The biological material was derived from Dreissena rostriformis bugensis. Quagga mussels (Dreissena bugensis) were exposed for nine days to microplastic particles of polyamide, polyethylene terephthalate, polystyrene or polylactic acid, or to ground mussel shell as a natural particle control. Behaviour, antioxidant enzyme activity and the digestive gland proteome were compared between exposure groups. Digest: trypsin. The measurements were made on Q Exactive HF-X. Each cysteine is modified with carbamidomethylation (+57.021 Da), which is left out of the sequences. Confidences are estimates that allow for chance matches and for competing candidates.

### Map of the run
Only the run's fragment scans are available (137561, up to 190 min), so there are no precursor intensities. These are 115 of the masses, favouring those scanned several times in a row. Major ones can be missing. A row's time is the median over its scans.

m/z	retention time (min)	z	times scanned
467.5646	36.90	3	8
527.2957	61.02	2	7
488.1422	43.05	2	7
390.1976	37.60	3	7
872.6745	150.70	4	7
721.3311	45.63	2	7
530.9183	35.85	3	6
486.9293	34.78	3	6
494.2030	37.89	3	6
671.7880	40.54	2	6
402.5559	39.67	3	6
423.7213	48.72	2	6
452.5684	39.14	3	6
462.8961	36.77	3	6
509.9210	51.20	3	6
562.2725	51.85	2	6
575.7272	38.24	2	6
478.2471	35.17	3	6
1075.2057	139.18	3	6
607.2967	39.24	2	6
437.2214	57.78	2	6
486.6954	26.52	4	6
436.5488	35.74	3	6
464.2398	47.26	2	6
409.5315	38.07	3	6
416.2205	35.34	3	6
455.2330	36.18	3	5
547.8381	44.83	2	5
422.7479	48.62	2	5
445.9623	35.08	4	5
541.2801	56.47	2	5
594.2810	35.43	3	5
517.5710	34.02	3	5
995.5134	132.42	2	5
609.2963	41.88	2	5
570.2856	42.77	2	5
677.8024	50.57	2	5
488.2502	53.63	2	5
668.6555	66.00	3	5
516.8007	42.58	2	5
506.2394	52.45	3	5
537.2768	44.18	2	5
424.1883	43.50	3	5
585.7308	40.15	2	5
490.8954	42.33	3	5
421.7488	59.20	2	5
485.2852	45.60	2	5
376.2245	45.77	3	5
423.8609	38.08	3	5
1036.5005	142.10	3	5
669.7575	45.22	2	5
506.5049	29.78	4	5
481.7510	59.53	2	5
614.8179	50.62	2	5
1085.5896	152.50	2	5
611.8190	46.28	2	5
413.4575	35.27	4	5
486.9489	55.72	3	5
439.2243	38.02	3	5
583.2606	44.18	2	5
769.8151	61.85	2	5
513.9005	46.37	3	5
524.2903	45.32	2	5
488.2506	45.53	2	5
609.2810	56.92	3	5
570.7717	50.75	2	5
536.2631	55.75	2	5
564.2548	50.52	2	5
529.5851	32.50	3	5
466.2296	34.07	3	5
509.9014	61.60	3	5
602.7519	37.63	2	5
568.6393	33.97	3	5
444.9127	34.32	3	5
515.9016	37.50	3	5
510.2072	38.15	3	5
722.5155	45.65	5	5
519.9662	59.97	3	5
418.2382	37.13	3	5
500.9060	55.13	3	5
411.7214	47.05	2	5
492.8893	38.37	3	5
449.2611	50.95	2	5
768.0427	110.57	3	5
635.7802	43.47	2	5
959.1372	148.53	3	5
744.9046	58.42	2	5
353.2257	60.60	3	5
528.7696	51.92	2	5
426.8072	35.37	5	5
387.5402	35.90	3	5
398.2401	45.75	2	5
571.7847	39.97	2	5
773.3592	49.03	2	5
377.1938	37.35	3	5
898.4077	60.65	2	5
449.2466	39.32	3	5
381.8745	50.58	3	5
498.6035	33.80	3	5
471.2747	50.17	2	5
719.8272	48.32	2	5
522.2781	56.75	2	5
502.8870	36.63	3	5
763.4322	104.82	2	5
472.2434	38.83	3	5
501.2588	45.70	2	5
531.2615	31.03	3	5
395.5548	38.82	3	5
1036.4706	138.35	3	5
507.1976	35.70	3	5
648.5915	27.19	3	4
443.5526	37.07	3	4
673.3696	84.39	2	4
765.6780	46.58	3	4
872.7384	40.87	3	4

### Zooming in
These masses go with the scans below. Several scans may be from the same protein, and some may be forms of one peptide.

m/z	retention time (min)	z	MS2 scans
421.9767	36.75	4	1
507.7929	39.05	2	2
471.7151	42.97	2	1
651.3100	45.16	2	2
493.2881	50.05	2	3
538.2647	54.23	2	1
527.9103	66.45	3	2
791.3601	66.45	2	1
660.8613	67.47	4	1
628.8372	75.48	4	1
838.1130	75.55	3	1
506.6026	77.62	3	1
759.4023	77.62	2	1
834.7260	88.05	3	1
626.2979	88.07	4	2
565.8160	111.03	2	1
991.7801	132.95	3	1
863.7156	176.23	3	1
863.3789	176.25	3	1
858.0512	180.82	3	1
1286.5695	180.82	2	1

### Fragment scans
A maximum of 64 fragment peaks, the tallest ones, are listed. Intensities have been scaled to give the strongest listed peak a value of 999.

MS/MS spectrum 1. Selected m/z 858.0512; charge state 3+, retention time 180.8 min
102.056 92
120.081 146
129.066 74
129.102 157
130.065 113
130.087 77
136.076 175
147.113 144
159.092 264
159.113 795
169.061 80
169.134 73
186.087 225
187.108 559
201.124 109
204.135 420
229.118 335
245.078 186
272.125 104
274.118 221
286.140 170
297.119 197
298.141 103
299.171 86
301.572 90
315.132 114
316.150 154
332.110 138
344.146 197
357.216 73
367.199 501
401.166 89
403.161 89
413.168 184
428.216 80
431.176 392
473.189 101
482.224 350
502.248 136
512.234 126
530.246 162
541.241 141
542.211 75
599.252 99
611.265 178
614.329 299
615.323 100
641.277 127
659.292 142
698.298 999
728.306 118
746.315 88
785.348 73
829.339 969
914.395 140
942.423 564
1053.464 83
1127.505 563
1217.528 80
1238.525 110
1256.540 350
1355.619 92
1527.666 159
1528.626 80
Call: SVEDVESWLGDVEGQLMSEDYGK, probability 0.99
Source protein: SH3 domain-containing protein (DPMN_194384, A0A9D3XYY4, Dreissena polymorpha)
Interpreted peaks: 102.056 [E immonium] | 129.102 [y1-H2O] | 130.087 [y1-NH3] | 136.076 [Y immonium] | 147.113 [y1] | 159.092 [W immonium] | 159.113 [a2] | 186.087 [internal GQ] | 187.108 [b2] | 201.124 [internal VE-CO] | 204.135 [y2] | 229.118 [internal VE] | 245.078 [internal ED] | 272.125 [internal GDV] | 274.118 [internal SW] | 286.140 [internal LGD] | 297.119 [internal EGQ-H2O] | 298.141 [b3-H2O] | 299.171 [internal GQL] | 315.132 [internal EGQ] | 316.150 [b3] | 332.110 [internal SED] | 344.146 [internal VED] | 367.199 [y3] | 401.166 [internal GDVE] | 403.161 [internal ESW] | 413.168 [b4-H2O] | 428.216 [internal EGQL] | 431.176 [b4] | 473.189 [internal EDVE] | 482.224 [y4] | 502.248 [a5] | 512.234 [b5-H2O] | 530.246 [b5] | 611.265 [y5] | 641.277 [b6-H2O] | 659.292 [b6] | 698.298 [y6] | 728.306 [b7-H2O] | 746.315 [b7] | 829.339 [y7] | 914.395 [b8-H2O] | 942.423 [y8] | 1053.464 [y9-NH3] | 1127.505 [y10] | 1217.528 [b11] | 1238.525 [y11-H2O] | 1256.540 [y11] | 1355.619 [y12] | 1527.666 [y14]

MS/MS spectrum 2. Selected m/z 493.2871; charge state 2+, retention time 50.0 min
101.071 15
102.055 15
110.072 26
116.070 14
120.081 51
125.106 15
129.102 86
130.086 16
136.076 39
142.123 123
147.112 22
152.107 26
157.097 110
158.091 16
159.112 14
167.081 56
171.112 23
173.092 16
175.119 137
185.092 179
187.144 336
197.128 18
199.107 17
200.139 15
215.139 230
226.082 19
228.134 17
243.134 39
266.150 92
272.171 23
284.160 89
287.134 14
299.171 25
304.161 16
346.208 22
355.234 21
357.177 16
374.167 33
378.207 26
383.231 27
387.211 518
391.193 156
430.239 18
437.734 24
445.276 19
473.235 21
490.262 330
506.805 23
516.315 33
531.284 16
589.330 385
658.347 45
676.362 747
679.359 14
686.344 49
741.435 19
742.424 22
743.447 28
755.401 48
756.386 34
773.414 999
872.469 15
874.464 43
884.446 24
Call: IENIAVQAK, probability 0.90
Source protein: SH3 domain-containing protein (DPMN_194384, A0A9D3XYY4, Dreissena polymorpha)
Interpreted peaks: 101.071 [Q immonium] | 102.055 [E immonium] | 129.102 [y1-H2O] | 130.086 [y1-NH3] | 147.112 [y1] | 200.139 [y2-H2O] | 215.139 [a2] | 243.134 [b2] | 346.208 [y3] | 357.177 [b3] | 445.276 [y4] | 516.315 [y5] | 743.447 [y7] | 872.469 [y8]

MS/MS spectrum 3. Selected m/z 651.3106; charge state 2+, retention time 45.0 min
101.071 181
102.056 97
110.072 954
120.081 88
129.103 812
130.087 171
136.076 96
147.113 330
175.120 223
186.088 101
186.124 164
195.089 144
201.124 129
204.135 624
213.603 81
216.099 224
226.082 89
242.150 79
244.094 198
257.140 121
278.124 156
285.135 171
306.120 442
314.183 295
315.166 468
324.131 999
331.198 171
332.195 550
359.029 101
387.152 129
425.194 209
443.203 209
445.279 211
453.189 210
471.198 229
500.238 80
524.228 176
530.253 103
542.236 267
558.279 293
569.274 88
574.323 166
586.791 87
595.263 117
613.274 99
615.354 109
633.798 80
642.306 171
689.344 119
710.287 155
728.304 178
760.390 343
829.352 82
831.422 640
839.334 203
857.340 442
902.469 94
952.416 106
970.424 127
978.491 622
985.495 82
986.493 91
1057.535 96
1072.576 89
Call: EGHFAADEIQGK, probability 0.99
Source protein: SH3 domain-containing protein (DPMN_194384, A0A9D3XYY4, Dreissena polymorpha)
Interpreted peaks: 101.071 [Q immonium] | 102.056 [a1] | 110.072 [H immonium] | 120.081 [F immonium] | 129.103 [y1-H2O] | 130.087 [y1-NH3] | 147.113 [y1] | 186.088 [internal QG] | 186.124 [y2-H2O] | 195.089 [internal GH] | 204.135 [y2] | 242.150 [internal IQ] | 257.140 [internal HF-CO] | 285.135 [internal HF] | 306.120 [b3-H2O] | 314.183 [y3-H2O] | 315.166 [y3-NH3] | 324.131 [b3] | 332.195 [y3] | 387.152 [internal AADE] | 443.203 [a4] | 445.279 [y4] | 453.189 [b4-H2O] | 471.198 [b4] | 524.228 [b5-H2O] | 542.236 [b5] | 558.279 [y10++] | 574.323 [y5] | 586.791 [y11++] | 595.263 [b6-H2O] | 613.274 [b6] | 642.306 [p-H2O++] | 689.344 [y6] | 710.287 [b7-H2O] | 728.304 [b7] | 760.390 [y7] | 829.352 [a8] | 831.422 [y8] | 839.334 [b8-H2O] | 857.340 [b8] | 952.416 [b9-H2O] | 970.424 [b9] | 978.491 [y9]

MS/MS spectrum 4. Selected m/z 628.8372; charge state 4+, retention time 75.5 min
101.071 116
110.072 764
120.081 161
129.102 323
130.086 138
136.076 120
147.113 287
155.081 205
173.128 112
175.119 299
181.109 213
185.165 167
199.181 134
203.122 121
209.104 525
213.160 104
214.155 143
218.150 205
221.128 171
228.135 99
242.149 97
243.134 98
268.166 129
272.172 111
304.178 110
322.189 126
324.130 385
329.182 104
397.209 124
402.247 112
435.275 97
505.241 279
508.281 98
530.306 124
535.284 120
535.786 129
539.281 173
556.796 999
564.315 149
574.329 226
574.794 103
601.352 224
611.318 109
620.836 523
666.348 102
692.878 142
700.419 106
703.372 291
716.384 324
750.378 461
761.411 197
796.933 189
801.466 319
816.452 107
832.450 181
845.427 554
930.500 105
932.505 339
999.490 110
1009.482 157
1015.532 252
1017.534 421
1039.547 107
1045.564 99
Call: HALLEADVAAHQDRIENIAVQAK, probability 0.99
Source protein: SH3 domain-containing protein (DPMN_194384, A0A9D3XYY4, Dreissena polymorpha)
Interpreted peaks: 101.071 [Q immonium] | 110.072 [H immonium] | 129.102 [y1-H2O] | 130.086 [y1-NH3] | 147.113 [y1] | 181.109 [a2] | 209.104 [b2] | 218.150 [y2] | 242.149 [internal VAA] | 304.178 [b3-H2O] | 322.189 [b3] | 329.182 [y3-NH3] | 435.275 [b4] | 564.315 [b5] | 666.348 [b18+++] | 692.878 [y12++] | 750.378 [b7] | 761.411 [y13++] | 796.933 [y14++] | 832.450 [y15++] | 930.500 [y17-H2O++] | 1039.547 [y19++]

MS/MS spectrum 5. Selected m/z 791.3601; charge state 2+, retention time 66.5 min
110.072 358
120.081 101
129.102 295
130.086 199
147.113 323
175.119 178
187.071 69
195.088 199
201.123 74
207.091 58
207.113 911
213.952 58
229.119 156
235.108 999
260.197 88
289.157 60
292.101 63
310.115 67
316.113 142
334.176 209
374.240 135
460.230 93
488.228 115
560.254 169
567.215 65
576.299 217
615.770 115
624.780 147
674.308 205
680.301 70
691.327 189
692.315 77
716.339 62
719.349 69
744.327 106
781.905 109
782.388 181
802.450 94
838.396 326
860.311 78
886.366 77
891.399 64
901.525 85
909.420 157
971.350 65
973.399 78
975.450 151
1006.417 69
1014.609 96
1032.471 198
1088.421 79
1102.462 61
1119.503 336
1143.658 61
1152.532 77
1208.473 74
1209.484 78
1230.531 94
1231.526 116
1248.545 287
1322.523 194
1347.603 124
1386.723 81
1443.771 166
Call: SFVESGHFDSDNIK, probability 0.99
Source protein: SH3 domain-containing protein (DPMN_194384, A0A9D3XYY4, Dreissena polymorpha)
Interpreted peaks: 110.072 [H immonium] | 120.081 [F immonium] | 129.102 [y1-H2O] | 130.086 [y1-NH3] | 147.113 [y1] | 195.088 [internal GH] | 201.123 [internal VE-CO] | 207.113 [a2] | 229.119 [internal VE] | 235.108 [b2] | 260.197 [y2] | 334.176 [b3] | 374.240 [y3] | 488.228 [y8++] | 560.254 [y10++] | 576.299 [y5] | 615.770 [y11-H2O++] | 624.780 [y11++] | 674.308 [y12++] | 691.327 [y6] | 716.339 [a7] | 744.327 [b7] | 838.396 [y7] | 891.399 [b8] | 975.450 [y8] | 1006.417 [b9] | 1032.471 [y9] | 1102.462 [y10-NH3] | 1119.503 [y10] | 1208.473 [b11] | 1209.484 [b11 M+1] | 1230.531 [y11-H2O] | 1231.526 [y11-NH3] | 1248.545 [y11] | 1322.523 [b12] | 1347.603 [y12]

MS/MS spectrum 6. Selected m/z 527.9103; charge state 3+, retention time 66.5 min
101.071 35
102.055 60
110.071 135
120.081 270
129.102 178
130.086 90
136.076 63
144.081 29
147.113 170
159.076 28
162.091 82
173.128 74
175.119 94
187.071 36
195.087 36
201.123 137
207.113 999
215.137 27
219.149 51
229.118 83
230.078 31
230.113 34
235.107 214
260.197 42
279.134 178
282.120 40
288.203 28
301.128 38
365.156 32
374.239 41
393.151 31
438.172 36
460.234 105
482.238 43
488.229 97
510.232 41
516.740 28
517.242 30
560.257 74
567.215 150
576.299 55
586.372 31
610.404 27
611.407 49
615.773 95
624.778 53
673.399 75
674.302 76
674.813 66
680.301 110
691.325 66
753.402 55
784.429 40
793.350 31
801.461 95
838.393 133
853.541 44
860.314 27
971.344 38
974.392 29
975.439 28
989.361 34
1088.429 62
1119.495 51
The same neutral mass as scan 5, at another charge and at about the same time. Shared peaks include that scan's y3, y5, y6, y7, y8++, y10, y10++ and y11++.
Call: SFVESGHFDSDNIK, probability 0.99
Source protein: SH3 domain-containing protein (DPMN_194384, A0A9D3XYY4, Dreissena polymorpha)
Interpreted peaks: 102.055 [E immonium] | 110.071 [H immonium] | 120.081 [F immonium] | 129.102 [y1-H2O] | 130.086 [y1-NH3] | 147.113 [y1] | 201.123 [internal VE-CO] | 207.113 [a2] | 229.118 [internal VE] | 230.078 [internal DN] | 235.107 [b2] | 260.197 [y2] | 282.120 [internal SGH] | 374.239 [y3] | 488.229 [y8++] | 516.740 [y9++] | 517.242 [y9++ M+1] | 560.257 [y10++] | 576.299 [y5] | 615.773 [y11-H2O++] | 624.778 [y11++] | 691.325 [y6] | 838.393 [y7] | 1119.495 [y10]
Further peaks fit a co-eluting peptide: HGDQELVQSNAILR/3 at m/z 527.28, with 175.119 [y1] | 195.087 [b2] | 288.203 [y2] | 438.172 [b4] | 567.215 [b5] | 673.399 [y6] | 680.301 [b6] | 801.461 [y7]

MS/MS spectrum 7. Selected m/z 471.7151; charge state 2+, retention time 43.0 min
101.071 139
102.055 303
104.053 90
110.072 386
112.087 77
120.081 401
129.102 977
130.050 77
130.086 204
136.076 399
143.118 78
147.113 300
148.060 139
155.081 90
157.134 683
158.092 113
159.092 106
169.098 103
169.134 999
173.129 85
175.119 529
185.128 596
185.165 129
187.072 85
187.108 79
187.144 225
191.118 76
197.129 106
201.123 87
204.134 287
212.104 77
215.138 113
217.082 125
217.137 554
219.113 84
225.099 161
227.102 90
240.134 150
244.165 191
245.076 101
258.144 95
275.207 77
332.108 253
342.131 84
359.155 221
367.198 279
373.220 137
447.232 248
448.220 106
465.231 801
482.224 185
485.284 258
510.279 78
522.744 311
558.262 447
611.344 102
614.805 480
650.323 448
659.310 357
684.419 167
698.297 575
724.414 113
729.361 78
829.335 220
Against scan 1, this peptide measures about 1629.72 Da lighter. Shared peaks include scan 1's y1, y2, y3, y4, y6 and y7.
Call: LMSEDYGK, probability 0.95
Source protein: SH3 domain-containing protein (DPMN_194384, A0A9D3XYY4, Dreissena polymorpha)
Interpreted peaks: 102.055 [E immonium] | 104.053 [M immonium] | 129.102 [y1-H2O] | 130.086 [y1-NH3] | 136.076 [Y immonium] | 147.113 [y1] | 187.108 [y2-NH3] | 204.134 [y2] | 217.137 [a2] | 332.108 [internal SED] | 367.198 [y3] | 482.224 [y4] | 698.297 [y6] | 829.335 [y7]

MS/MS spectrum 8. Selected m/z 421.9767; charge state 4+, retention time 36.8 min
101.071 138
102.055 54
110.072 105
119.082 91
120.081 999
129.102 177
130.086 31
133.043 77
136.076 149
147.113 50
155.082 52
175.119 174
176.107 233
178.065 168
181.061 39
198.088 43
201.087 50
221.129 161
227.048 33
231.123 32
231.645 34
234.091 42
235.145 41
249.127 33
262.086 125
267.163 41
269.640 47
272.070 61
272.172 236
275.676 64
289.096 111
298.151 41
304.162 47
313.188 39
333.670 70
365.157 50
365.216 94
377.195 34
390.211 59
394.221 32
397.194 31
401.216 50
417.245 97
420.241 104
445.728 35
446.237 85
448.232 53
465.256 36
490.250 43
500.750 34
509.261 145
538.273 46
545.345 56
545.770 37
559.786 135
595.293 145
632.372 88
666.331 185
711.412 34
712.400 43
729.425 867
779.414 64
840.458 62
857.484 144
Call: KHQALQAELAGHEPR, probability 0.99
Source protein: SH3 domain-containing protein (DPMN_194384, A0A9D3XYY4, Dreissena polymorpha)
Interpreted peaks: 101.071 [Q immonium] | 102.055 [E immonium] | 110.072 [H immonium] | 175.119 [y1] | 269.640 [y4++] | 272.172 [y2] | 298.151 [y5++] | 313.188 [internal QAL] | 333.670 [y6++] | 377.195 [b3-NH3] | 390.211 [y7++] | 394.221 [b3] | 401.216 [y3] | 445.728 [y8-H2O++] | 448.232 [b4-NH3] | 465.256 [b4] | 490.250 [y9++] | 538.273 [y4] | 545.770 [y10-NH3++] | 595.293 [y5] | 666.331 [y6] | 779.414 [y7]

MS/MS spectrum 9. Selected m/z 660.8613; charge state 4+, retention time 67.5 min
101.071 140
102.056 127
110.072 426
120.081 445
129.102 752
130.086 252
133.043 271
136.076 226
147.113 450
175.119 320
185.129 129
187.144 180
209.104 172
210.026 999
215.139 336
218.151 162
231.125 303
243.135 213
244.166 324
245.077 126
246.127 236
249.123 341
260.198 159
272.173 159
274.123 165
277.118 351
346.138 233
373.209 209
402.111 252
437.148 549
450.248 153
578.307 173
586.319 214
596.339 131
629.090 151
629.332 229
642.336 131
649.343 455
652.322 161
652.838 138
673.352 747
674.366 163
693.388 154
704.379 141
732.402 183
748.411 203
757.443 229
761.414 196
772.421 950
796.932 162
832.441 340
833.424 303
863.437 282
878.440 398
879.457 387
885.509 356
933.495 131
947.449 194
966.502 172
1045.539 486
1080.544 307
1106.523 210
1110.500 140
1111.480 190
Against scan 4, the neutral mass is about 128.10 Da heavier. Shared peaks include scan 4's y1, y2, y13++ and y14++.
Call: KHALLEADVAAHQDRIENIAVQAK, probability 0.60; alternatively other, probability 0.40
Source protein: SH3 domain-containing protein (DPMN_194384, A0A9D3XYY4, Dreissena polymorpha), if the peptide is right
Interpreted peaks: 101.071 [Q immonium] | 102.056 [E immonium] | 110.072 [H immonium] | 129.102 [y1-H2O] | 130.086 [y1-NH3] | 147.113 [y1] | 218.151 [y2] | 761.414 [y13++] | 796.932 [y14++] | 966.502 [y18-NH3++]

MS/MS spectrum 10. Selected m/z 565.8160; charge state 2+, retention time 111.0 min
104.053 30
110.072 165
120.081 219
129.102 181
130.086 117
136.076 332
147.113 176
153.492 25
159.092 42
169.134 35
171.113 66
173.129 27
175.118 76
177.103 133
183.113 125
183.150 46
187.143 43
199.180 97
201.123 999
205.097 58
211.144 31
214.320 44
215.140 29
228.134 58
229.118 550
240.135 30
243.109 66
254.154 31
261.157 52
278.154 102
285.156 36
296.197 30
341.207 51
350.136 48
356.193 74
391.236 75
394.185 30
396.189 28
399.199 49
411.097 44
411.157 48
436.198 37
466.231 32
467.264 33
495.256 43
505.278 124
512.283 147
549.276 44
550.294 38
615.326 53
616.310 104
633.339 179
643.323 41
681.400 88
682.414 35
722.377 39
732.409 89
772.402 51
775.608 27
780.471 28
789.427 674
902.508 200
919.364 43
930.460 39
Call: DLIGVQNLMK, probability 0.99
Source protein: SH3 domain-containing protein (DPMN_194384, A0A9D3XYY4, Dreissena polymorpha)
Interpreted peaks: 104.053 [M immonium] | 129.102 [y1-H2O] | 130.086 [y1-NH3] | 147.113 [y1] | 171.113 [internal IG] | 201.123 [a2] | 228.134 [internal VQ] | 229.118 [b2] | 243.109 [internal QN] | 278.154 [y2] | 285.156 [internal GVQ] | 356.193 [internal QNL] | 391.236 [y3] | 399.199 [internal GVQN] | 505.278 [y4] | 616.310 [y5-NH3] | 633.339 [y5] | 722.377 [b7-H2O] | 732.409 [y6] | 772.402 [y7-NH3] | 789.427 [y7] | 902.508 [y8]

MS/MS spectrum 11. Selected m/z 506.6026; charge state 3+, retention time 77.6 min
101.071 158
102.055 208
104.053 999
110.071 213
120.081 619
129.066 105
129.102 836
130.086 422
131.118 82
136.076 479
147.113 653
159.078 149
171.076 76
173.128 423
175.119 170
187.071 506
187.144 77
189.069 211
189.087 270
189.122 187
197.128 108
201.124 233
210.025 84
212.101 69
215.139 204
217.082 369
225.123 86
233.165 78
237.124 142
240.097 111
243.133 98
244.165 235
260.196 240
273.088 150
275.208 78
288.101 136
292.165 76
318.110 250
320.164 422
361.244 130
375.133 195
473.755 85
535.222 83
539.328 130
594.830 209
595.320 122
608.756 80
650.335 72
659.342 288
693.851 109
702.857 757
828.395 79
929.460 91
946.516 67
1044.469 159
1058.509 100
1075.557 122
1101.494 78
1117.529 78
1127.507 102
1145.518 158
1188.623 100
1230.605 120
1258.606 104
Call: ISELEDRWQTLK, probability 0.99
Source protein: SH3 domain-containing protein (DPMN_194384, A0A9D3XYY4, Dreissena polymorpha)
Interpreted peaks: 101.071 [Q immonium] | 102.055 [E immonium] | 129.102 [y1-H2O] | 130.086 [y1-NH3] | 147.113 [y1] | 173.128 [a2] | 201.124 [b2] | 260.196 [y2] | 361.244 [y3] | 473.755 [y7++] | 594.830 [y9++] | 650.335 [y10-H2O++] | 659.342 [y10++] | 693.851 [y11-H2O++] | 702.857 [y11++] | 946.516 [y7] | 1058.509 [y8-NH3] | 1075.557 [y8] | 1188.623 [y9] | 1230.605 [a10] | 1258.606 [b10]

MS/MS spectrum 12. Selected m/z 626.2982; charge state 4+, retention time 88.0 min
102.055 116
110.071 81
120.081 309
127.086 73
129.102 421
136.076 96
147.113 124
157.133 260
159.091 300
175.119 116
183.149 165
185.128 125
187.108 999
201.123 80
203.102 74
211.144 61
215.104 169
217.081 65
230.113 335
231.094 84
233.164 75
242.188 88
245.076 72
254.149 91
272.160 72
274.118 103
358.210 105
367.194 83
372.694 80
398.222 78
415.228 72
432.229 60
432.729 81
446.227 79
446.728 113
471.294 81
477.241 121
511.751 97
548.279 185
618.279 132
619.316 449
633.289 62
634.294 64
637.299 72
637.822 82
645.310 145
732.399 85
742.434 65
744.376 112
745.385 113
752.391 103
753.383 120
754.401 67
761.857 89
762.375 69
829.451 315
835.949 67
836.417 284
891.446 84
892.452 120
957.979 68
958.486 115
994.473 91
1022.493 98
Call: DVEDEEDWIREKEPIAASTNR, probability 0.99
Source protein: SH3 domain-containing protein (DPMN_194384, A0A9D3XYY4, Dreissena polymorpha)
Interpreted peaks: 102.055 [E immonium] | 159.091 [W immonium] | 175.119 [y1] | 187.108 [a2] | 215.104 [b2] | 230.113 [internal AAS] | 415.228 [y8++] | 477.241 [y4] | 548.279 [y5] | 619.316 [y6] | 732.399 [y7] | 829.451 [y8] | 835.949 [y14++] | 957.979 [y16++] | 958.486 [y9] | 1022.493 [y17++]

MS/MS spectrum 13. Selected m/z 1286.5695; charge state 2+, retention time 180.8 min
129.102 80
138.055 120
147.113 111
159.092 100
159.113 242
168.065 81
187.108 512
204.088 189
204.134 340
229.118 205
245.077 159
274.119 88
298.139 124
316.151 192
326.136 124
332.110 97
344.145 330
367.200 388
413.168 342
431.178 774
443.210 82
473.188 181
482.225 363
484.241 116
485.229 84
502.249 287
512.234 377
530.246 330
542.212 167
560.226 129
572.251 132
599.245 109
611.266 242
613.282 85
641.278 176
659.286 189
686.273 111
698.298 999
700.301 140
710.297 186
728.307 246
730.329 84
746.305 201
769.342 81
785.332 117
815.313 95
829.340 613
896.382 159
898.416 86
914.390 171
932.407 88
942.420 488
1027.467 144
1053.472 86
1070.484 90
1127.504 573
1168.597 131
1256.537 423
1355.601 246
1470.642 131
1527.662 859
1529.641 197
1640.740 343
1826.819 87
The same neutral mass as scan 1, at another charge and at about the same time. Shared peaks include scan 1's y4, y5, y6, y7, y8, y10, y11 and y14.
Call: SVEDVESWLGDVEGQLMSEDYGK, probability 0.99
Source protein: SH3 domain-containing protein (DPMN_194384, A0A9D3XYY4, Dreissena polymorpha)
Interpreted peaks: 129.102 [y1-H2O] | 147.113 [y1] | 159.092 [W immonium] | 159.113 [a2] | 187.108 [b2] | 204.134 [y2] | 229.118 [internal VE] | 245.077 [internal ED] | 274.119 [internal SW] | 298.139 [b3-H2O] | 316.151 [b3] | 326.136 [internal VED-H2O] | 332.110 [internal SED] | 344.145 [internal VED] | 367.200 [y3] | 413.168 [b4-H2O] | 431.178 [b4] | 443.210 [internal VEDV] | 473.188 [internal EDVE] | 482.225 [y4] | 502.249 [a5] | 512.234 [b5-H2O] | 530.246 [b5] | 611.266 [y5] | 641.278 [b6-H2O] | 659.286 [b6] | 698.298 [y6] | 728.307 [b7-H2O] | 829.340 [y7] | 914.390 [b8-H2O] | 932.407 [b8] | 942.420 [y8] | 1027.467 [b9-H2O] | 1070.484 [y9] | 1127.504 [y10] | 1256.537 [y11] | 1470.642 [y13] | 1527.662 [y14] | 1640.740 [y15] | 1826.819 [y16]

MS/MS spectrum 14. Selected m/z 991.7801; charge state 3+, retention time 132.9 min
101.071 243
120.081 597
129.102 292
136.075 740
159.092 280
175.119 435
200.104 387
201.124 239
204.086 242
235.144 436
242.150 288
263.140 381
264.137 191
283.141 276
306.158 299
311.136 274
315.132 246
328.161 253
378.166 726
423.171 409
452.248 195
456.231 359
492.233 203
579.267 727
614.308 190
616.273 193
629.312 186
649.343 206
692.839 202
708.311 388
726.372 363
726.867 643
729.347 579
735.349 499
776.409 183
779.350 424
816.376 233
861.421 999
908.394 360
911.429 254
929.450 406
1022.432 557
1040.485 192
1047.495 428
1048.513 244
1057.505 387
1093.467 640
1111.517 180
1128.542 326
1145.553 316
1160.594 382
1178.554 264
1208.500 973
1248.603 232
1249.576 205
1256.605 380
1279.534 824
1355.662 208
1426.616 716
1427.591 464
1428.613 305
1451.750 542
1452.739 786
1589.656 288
Call: KQDLEDSLQAQQYFADANEAESWMR, probability 0.99
Source protein: SH3 domain-containing protein (DPMN_194384, A0A9D3XYY4, Dreissena polymorpha)
Interpreted peaks: 101.071 [Q immonium] | 120.081 [b2-H2O++] | 136.075 [Y immonium] | 159.092 [W immonium] | 175.119 [y1] | 200.104 [internal QA] | 201.124 [internal SL] | 242.150 [internal LQ] | 283.141 [internal YF-CO] | 306.158 [y2] | 311.136 [internal YF] | 328.161 [internal QAQ] | 456.231 [b8-H2O++] | 492.233 [y3] | 579.267 [y4] | 614.308 [b5] | 692.839 [b12++] | 708.311 [y5] | 729.347 [b6] | 779.350 [y6] | 816.376 [b7] | 908.394 [y7] | 911.429 [b8-H2O] | 929.450 [b8] | 1022.432 [y8] | 1040.485 [b9-NH3] | 1057.505 [b9] | 1093.467 [y9] | 1111.517 [b10-NH3] | 1128.542 [b10] | 1208.500 [y10] | 1256.605 [b11] | 1279.534 [y11] | 1426.616 [y12] | 1589.656 [y13]

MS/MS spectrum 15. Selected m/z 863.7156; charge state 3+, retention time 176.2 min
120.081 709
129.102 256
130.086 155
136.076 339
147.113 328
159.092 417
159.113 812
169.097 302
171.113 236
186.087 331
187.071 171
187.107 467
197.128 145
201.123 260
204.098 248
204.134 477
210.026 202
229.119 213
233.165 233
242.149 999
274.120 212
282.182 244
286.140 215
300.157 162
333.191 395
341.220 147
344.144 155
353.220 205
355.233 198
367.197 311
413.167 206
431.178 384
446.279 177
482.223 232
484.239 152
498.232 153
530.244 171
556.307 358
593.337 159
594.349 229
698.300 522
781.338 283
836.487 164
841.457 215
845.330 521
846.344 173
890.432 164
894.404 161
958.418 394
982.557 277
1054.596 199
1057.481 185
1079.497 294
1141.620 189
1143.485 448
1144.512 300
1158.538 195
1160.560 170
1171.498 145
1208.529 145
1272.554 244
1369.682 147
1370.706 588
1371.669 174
Call: SVEDVESWLGDVEGQLM(+15.99)SEDYGK picked at isotope +1, probability 0.99
Source protein: SH3 domain-containing protein (DPMN_194384, A0A9D3XYY4, Dreissena polymorpha)
Interpreted peaks: 129.102 [y1-H2O] | 130.086 [y1-NH3] | 136.076 [Y immonium] | 147.113 [y1] | 159.092 [W immonium] | 159.113 [a2] | 169.097 [b2-H2O] | 187.107 [b2] | 204.134 [y2] | 286.140 [internal LGD] | 344.144 [internal VED] | 367.197 [y3] | 413.167 [b4-H2O] | 431.178 [b4] | 482.223 [y4] | 530.244 [b5] | 698.300 [y6] | 781.338 [y7-CH4SO] | 845.330 [y7] | 958.418 [y8] | 1079.497 [y19++] | 1143.485 [y10] | 1272.554 [y11]

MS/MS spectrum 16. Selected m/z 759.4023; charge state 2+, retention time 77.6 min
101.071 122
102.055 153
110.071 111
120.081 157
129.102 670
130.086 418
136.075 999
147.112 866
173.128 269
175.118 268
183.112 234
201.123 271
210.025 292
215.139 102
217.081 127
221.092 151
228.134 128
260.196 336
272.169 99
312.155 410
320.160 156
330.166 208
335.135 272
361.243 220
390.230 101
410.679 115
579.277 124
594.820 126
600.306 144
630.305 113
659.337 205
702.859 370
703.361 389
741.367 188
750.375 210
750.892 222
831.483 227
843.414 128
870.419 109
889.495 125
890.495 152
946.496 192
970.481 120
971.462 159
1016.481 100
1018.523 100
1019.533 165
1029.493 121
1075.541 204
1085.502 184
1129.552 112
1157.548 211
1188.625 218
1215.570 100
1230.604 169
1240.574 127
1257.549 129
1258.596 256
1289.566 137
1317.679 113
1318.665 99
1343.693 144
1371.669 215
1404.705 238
The same neutral mass as scan 11, in a different charge state and at about the same time. Recurring here: that scan's y2, y3, y7, y8, y9, y9++, y10++ and y11++.
Call: ISELEDRWQTLK, probability 0.99
Source protein: SH3 domain-containing protein (DPMN_194384, A0A9D3XYY4, Dreissena polymorpha)
Interpreted peaks: 101.071 [Q immonium] | 102.055 [E immonium] | 129.102 [y1-H2O] | 130.086 [y1-NH3] | 147.112 [y1] | 173.128 [a2] | 183.112 [b2-H2O] | 201.123 [b2] | 215.139 [internal TL] | 217.081 [internal SE] | 260.196 [y2] | 312.155 [b3-H2O] | 330.166 [b3] | 361.243 [y3] | 579.277 [b9++] | 594.820 [y9++] | 659.337 [y10++] | 702.859 [y11++] | 703.361 [y11++ M+1] | 750.892 [p-NH3++] | 831.483 [y6] | 843.414 [b7] | 946.496 [y7] | 1029.493 [b8] | 1075.541 [y8] | 1129.552 [a9] | 1157.548 [b9] | 1188.625 [y9] | 1230.604 [a10] | 1240.574 [b10-H2O] | 1258.596 [b10] | 1317.679 [y10] | 1343.693 [a11] | 1371.669 [b11] | 1404.705 [y11]

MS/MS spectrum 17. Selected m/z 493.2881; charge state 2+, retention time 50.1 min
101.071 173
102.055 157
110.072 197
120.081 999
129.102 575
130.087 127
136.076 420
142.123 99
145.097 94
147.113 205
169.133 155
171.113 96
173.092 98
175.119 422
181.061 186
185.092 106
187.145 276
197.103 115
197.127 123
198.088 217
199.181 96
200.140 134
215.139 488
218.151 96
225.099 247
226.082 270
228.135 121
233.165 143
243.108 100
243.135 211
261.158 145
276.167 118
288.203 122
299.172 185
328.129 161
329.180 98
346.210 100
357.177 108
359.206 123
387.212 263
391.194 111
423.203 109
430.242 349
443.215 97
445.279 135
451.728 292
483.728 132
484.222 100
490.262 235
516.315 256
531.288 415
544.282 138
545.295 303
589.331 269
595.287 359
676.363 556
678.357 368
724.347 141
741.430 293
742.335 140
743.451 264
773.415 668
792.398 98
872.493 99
Same precursor as scan 2 and at about the same time. Recurring here: that scan's b2, b3, y1, y3, y4, y5 and y7.
Call: IENIAVQAK, probability 0.99
Source protein: SH3 domain-containing protein (DPMN_194384, A0A9D3XYY4, Dreissena polymorpha)
Interpreted peaks: 101.071 [Q immonium] | 102.055 [E immonium] | 129.102 [y1-H2O] | 130.087 [y1-NH3] | 147.113 [y1] | 200.140 [y2-H2O] | 215.139 [a2] | 218.151 [y2] | 243.135 [b2] | 329.180 [a3] | 346.210 [y3] | 357.177 [b3] | 445.279 [y4] | 516.315 [y5] | 743.451 [y7] | 872.493 [y8]

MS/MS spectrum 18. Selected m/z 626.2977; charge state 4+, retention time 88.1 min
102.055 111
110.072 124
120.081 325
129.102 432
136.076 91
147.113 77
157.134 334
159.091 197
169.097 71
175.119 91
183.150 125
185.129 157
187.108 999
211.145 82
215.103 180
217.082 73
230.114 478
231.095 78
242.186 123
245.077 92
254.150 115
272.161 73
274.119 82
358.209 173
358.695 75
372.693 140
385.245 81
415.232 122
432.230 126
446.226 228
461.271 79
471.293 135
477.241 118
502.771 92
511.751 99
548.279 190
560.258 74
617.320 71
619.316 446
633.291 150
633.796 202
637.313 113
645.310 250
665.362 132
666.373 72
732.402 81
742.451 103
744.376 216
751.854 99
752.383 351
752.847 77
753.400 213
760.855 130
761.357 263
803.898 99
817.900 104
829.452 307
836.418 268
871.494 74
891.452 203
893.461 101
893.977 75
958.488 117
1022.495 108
Same precursor as scan 12 and at about the same time. Recurring here: scan 12's y1, y4, y5, y6, y7, y8, y8++ and y9.
Call: DVEDEEDWIREKEPIAASTNR, probability 0.99
Source protein: SH3 domain-containing protein (DPMN_194384, A0A9D3XYY4, Dreissena polymorpha)
Interpreted peaks: 102.055 [E immonium] | 159.091 [W immonium] | 175.119 [y1] | 187.108 [a2] | 215.103 [b2] | 230.114 [internal AAS] | 415.232 [y8++] | 477.241 [y4] | 548.279 [y5] | 619.316 [y6] | 732.402 [y7] | 829.452 [y8] | 893.461 [y15++] | 958.488 [y9]

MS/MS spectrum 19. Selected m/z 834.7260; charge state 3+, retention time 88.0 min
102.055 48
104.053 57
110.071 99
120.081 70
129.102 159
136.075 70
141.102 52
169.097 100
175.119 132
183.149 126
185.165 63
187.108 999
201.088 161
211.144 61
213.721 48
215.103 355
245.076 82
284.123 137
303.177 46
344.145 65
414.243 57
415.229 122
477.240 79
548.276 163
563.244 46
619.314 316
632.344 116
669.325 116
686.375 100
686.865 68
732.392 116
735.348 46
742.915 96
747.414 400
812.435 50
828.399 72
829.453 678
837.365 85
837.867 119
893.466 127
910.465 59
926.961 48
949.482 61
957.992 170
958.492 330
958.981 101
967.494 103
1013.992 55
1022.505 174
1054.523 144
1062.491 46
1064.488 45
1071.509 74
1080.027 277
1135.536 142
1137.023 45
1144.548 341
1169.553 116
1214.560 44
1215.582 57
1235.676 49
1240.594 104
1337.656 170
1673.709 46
The same neutral mass as scan 18, in a different charge state and at about the same time. Recurring here: that scan's y4, y5, y6, y7, y8, y8++, y9 and y15++.
Call: DVEDEEDWIREKEPIAASTNR, probability 0.99
Source protein: SH3 domain-containing protein (DPMN_194384, A0A9D3XYY4, Dreissena polymorpha)
Interpreted peaks: 102.055 [E immonium] | 175.119 [y1] | 183.149 [internal PI-CO] | 187.108 [a2] | 211.144 [internal PI] | 215.103 [b2] | 245.076 [internal ED] | 344.145 [b3] | 414.243 [internal REK] | 415.229 [y8++] | 477.240 [y4] | 548.276 [y5] | 619.314 [y6] | 686.375 [y12++] | 732.392 [y7] | 742.915 [y13++] | 812.435 [y8-NH3] | 829.453 [y8] | 837.365 [b13++] | 837.867 [b13++ M+1] | 893.466 [y15++] | 949.482 [y16-NH3++] | 957.992 [y16++] | 958.492 [y9] | 1013.992 [y17-NH3++] | 1022.505 [y17++] | 1071.509 [y18-NH3++] | 1080.027 [y18++] | 1135.536 [y19-H2O++] | 1144.548 [y19++] | 1673.709 [b13]

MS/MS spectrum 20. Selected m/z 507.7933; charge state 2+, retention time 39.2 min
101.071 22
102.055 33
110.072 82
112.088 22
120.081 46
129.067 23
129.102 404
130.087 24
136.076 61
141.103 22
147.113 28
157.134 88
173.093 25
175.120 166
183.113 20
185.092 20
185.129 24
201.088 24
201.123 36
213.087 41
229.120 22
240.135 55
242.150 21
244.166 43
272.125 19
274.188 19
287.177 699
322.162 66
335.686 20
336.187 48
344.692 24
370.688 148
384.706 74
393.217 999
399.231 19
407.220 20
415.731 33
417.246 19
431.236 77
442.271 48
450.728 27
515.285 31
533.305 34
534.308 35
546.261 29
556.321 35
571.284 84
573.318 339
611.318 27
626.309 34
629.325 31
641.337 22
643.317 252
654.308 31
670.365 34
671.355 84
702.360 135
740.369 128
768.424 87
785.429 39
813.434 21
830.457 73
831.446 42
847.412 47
Call: none found

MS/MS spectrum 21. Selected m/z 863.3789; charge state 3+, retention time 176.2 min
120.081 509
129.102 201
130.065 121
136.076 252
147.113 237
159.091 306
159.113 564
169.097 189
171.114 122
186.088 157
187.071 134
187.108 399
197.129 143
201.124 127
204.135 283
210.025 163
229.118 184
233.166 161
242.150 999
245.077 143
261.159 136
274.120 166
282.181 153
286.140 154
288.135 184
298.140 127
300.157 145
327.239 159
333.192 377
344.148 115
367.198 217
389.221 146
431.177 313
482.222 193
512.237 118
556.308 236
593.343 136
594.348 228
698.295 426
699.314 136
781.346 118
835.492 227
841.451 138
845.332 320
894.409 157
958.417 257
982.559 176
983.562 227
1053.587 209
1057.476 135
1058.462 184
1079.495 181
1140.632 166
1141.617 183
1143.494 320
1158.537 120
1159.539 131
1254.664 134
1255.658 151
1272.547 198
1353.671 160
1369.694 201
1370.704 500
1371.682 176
Against scan 1, this peptide measures about 15.98 Da heavier. Recurring here: scan 1's b2, b4, y1, y2, y3, y4 and y6. Shifted by that mass: scan 1's y7 to 845.332, y8 to 958.417, y10 to 1143.494, y11 to 1272.547.
Call: SVEDVESWLGDVEGQLM(+15.99)SEDYGK, probability 0.99
Source protein: SH3 domain-containing protein (DPMN_194384, A0A9D3XYY4, Dreissena polymorpha)
Interpreted peaks: 129.102 [y1-H2O] | 136.076 [Y immonium] | 147.113 [y1] | 159.091 [W immonium] | 159.113 [a2] | 169.097 [b2-H2O] | 187.108 [b2] | 204.135 [y2] | 286.140 [internal LGD] | 298.140 [b3-H2O] | 367.198 [y3] | 431.177 [b4] | 482.222 [y4] | 512.237 [b5-H2O] | 698.295 [y6] | 845.332 [y7] | 958.417 [y8] | 1079.495 [y19++] | 1143.494 [y10] | 1272.547 [y11]

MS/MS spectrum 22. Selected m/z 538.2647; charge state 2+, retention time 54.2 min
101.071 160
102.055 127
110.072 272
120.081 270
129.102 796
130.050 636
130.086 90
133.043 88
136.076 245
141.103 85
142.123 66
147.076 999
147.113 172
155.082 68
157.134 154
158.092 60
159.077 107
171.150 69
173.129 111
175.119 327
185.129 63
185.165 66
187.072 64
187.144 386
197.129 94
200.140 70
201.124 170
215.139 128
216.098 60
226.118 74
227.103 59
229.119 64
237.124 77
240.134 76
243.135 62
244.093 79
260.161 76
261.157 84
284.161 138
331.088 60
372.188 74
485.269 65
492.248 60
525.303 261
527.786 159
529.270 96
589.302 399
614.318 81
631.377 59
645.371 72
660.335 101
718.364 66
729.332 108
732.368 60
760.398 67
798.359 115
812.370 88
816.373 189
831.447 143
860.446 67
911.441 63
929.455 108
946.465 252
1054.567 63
Compared with scan 14, this peptide measures about 1897.80 Da lighter. Recurring here: scan 14's b5, b6, b7 and b8.
Call: KQDLEDSLQ, probability 0.99
Source protein: SH3 domain-containing protein (DPMN_194384, A0A9D3XYY4, Dreissena polymorpha)
Interpreted peaks: 101.071 [Q immonium] | 102.055 [E immonium] | 130.050 [y1-NH3] | 147.076 [y1] | 240.134 [b2-NH3] | 243.135 [b4++] | 260.161 [y2] | 372.188 [b3] | 485.269 [b4] | 614.318 [b5] | 729.332 [b6] | 798.359 [b7-H2O] | 816.373 [b7] | 911.441 [b8-H2O] | 929.455 [b8]

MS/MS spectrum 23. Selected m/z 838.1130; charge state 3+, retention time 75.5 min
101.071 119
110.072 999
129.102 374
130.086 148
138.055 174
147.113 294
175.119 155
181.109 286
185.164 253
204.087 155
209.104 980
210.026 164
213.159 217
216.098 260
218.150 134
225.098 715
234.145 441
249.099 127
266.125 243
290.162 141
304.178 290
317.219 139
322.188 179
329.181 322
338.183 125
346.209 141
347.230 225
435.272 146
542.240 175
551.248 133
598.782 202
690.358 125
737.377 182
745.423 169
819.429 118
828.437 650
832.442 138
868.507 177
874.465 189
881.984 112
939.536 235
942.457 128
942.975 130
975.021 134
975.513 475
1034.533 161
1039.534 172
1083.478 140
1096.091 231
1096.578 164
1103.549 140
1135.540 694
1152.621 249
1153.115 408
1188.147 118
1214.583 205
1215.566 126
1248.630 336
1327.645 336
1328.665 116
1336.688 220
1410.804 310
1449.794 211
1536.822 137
Same neutral mass as scan 4, in a different charge state and at about the same time. The peaks in common include that scan's b2, b3, b4, y1, y2, y15++ and y19++.
Call: HALLEADVAAHQDRIENIAVQAK, probability 0.99
Source protein: SH3 domain-containing protein (DPMN_194384, A0A9D3XYY4, Dreissena polymorpha)
Interpreted peaks: 101.071 [Q immonium] | 110.072 [H immonium] | 129.102 [y1-H2O] | 130.086 [y1-NH3] | 147.113 [y1] | 181.109 [a2] | 209.104 [b2] | 218.150 [y2] | 304.178 [b3-H2O] | 322.188 [b3] | 329.181 [y3-NH3] | 346.209 [y3] | 435.272 [b4] | 832.442 [y15++] | 881.984 [y16++] | 975.021 [y18++] | 1034.533 [b19++] | 1039.534 [y19++] | 1152.621 [y21++] | 1153.115 [y21++ M+1] | 1188.147 [y22++]

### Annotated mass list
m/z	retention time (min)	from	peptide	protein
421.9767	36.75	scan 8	KHQALQAELAGHEPR	SH3 domain-containing protein (A0A9D3XYY4)
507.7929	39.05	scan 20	no label	-
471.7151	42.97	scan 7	LMSEDYGK	SH3 domain-containing protein (A0A9D3XYY4)
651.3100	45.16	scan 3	EGHFAADEIQGK	SH3 domain-containing protein (A0A9D3XYY4)
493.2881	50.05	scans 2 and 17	IENIAVQAK	SH3 domain-containing protein (A0A9D3XYY4)
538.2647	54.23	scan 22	KQDLEDSLQ	SH3 domain-containing protein (A0A9D3XYY4)
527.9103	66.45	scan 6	SFVESGHFDSDNIK	SH3 domain-containing protein (A0A9D3XYY4)
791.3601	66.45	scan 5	SFVESGHFDSDNIK	SH3 domain-containing protein (A0A9D3XYY4)
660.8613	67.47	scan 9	KHALLEADVAAHQDRIENIAVQAK (uncertain)	SH3 domain-containing protein (A0A9D3XYY4), if the peptide is right
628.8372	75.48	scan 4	HALLEADVAAHQDRIENIAVQAK	SH3 domain-containing protein (A0A9D3XYY4)
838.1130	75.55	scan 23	HALLEADVAAHQDRIENIAVQAK	SH3 domain-containing protein (A0A9D3XYY4)
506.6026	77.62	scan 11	ISELEDRWQTLK	SH3 domain-containing protein (A0A9D3XYY4)
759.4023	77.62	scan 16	ISELEDRWQTLK	SH3 domain-containing protein (A0A9D3XYY4)
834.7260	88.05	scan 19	DVEDEEDWIREKEPIAASTNR	SH3 domain-containing protein (A0A9D3XYY4)
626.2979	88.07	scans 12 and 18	DVEDEEDWIREKEPIAASTNR	SH3 domain-containing protein (A0A9D3XYY4)
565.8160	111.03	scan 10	DLIGVQNLMK	SH3 domain-containing protein (A0A9D3XYY4)
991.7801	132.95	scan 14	KQDLEDSLQAQQYFADANEAESWMR	SH3 domain-containing protein (A0A9D3XYY4)
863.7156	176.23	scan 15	SVEDVESWLGDVEGQLM(+15.99)SEDYGK picked at isotope +1	SH3 domain-containing protein (A0A9D3XYY4)
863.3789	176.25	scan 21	SVEDVESWLGDVEGQLM(+15.99)SEDYGK	SH3 domain-containing protein (A0A9D3XYY4)
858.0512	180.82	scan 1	SVEDVESWLGDVEGQLMSEDYGK	SH3 domain-containing protein (A0A9D3XYY4)
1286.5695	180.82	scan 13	SVEDVESWLGDVEGQLMSEDYGK	SH3 domain-containing protein (A0A9D3XYY4)

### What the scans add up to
- Scans 1, 2, 3, 4, 5, 6, 7, 8, 10, 11, 12, 13, 14, 15, 16, 17, 18, 19, 21, 22 and 23: 12 peptides of SH3 domain-containing protein (DPMN_194384, A0A9D3XYY4, Dreissena polymorpha). These scans cover residues 289-311, 331-367, 403-423, 426-450, 464-487 and 494-518 of its 1925 residues. Scan 9 may belong here too.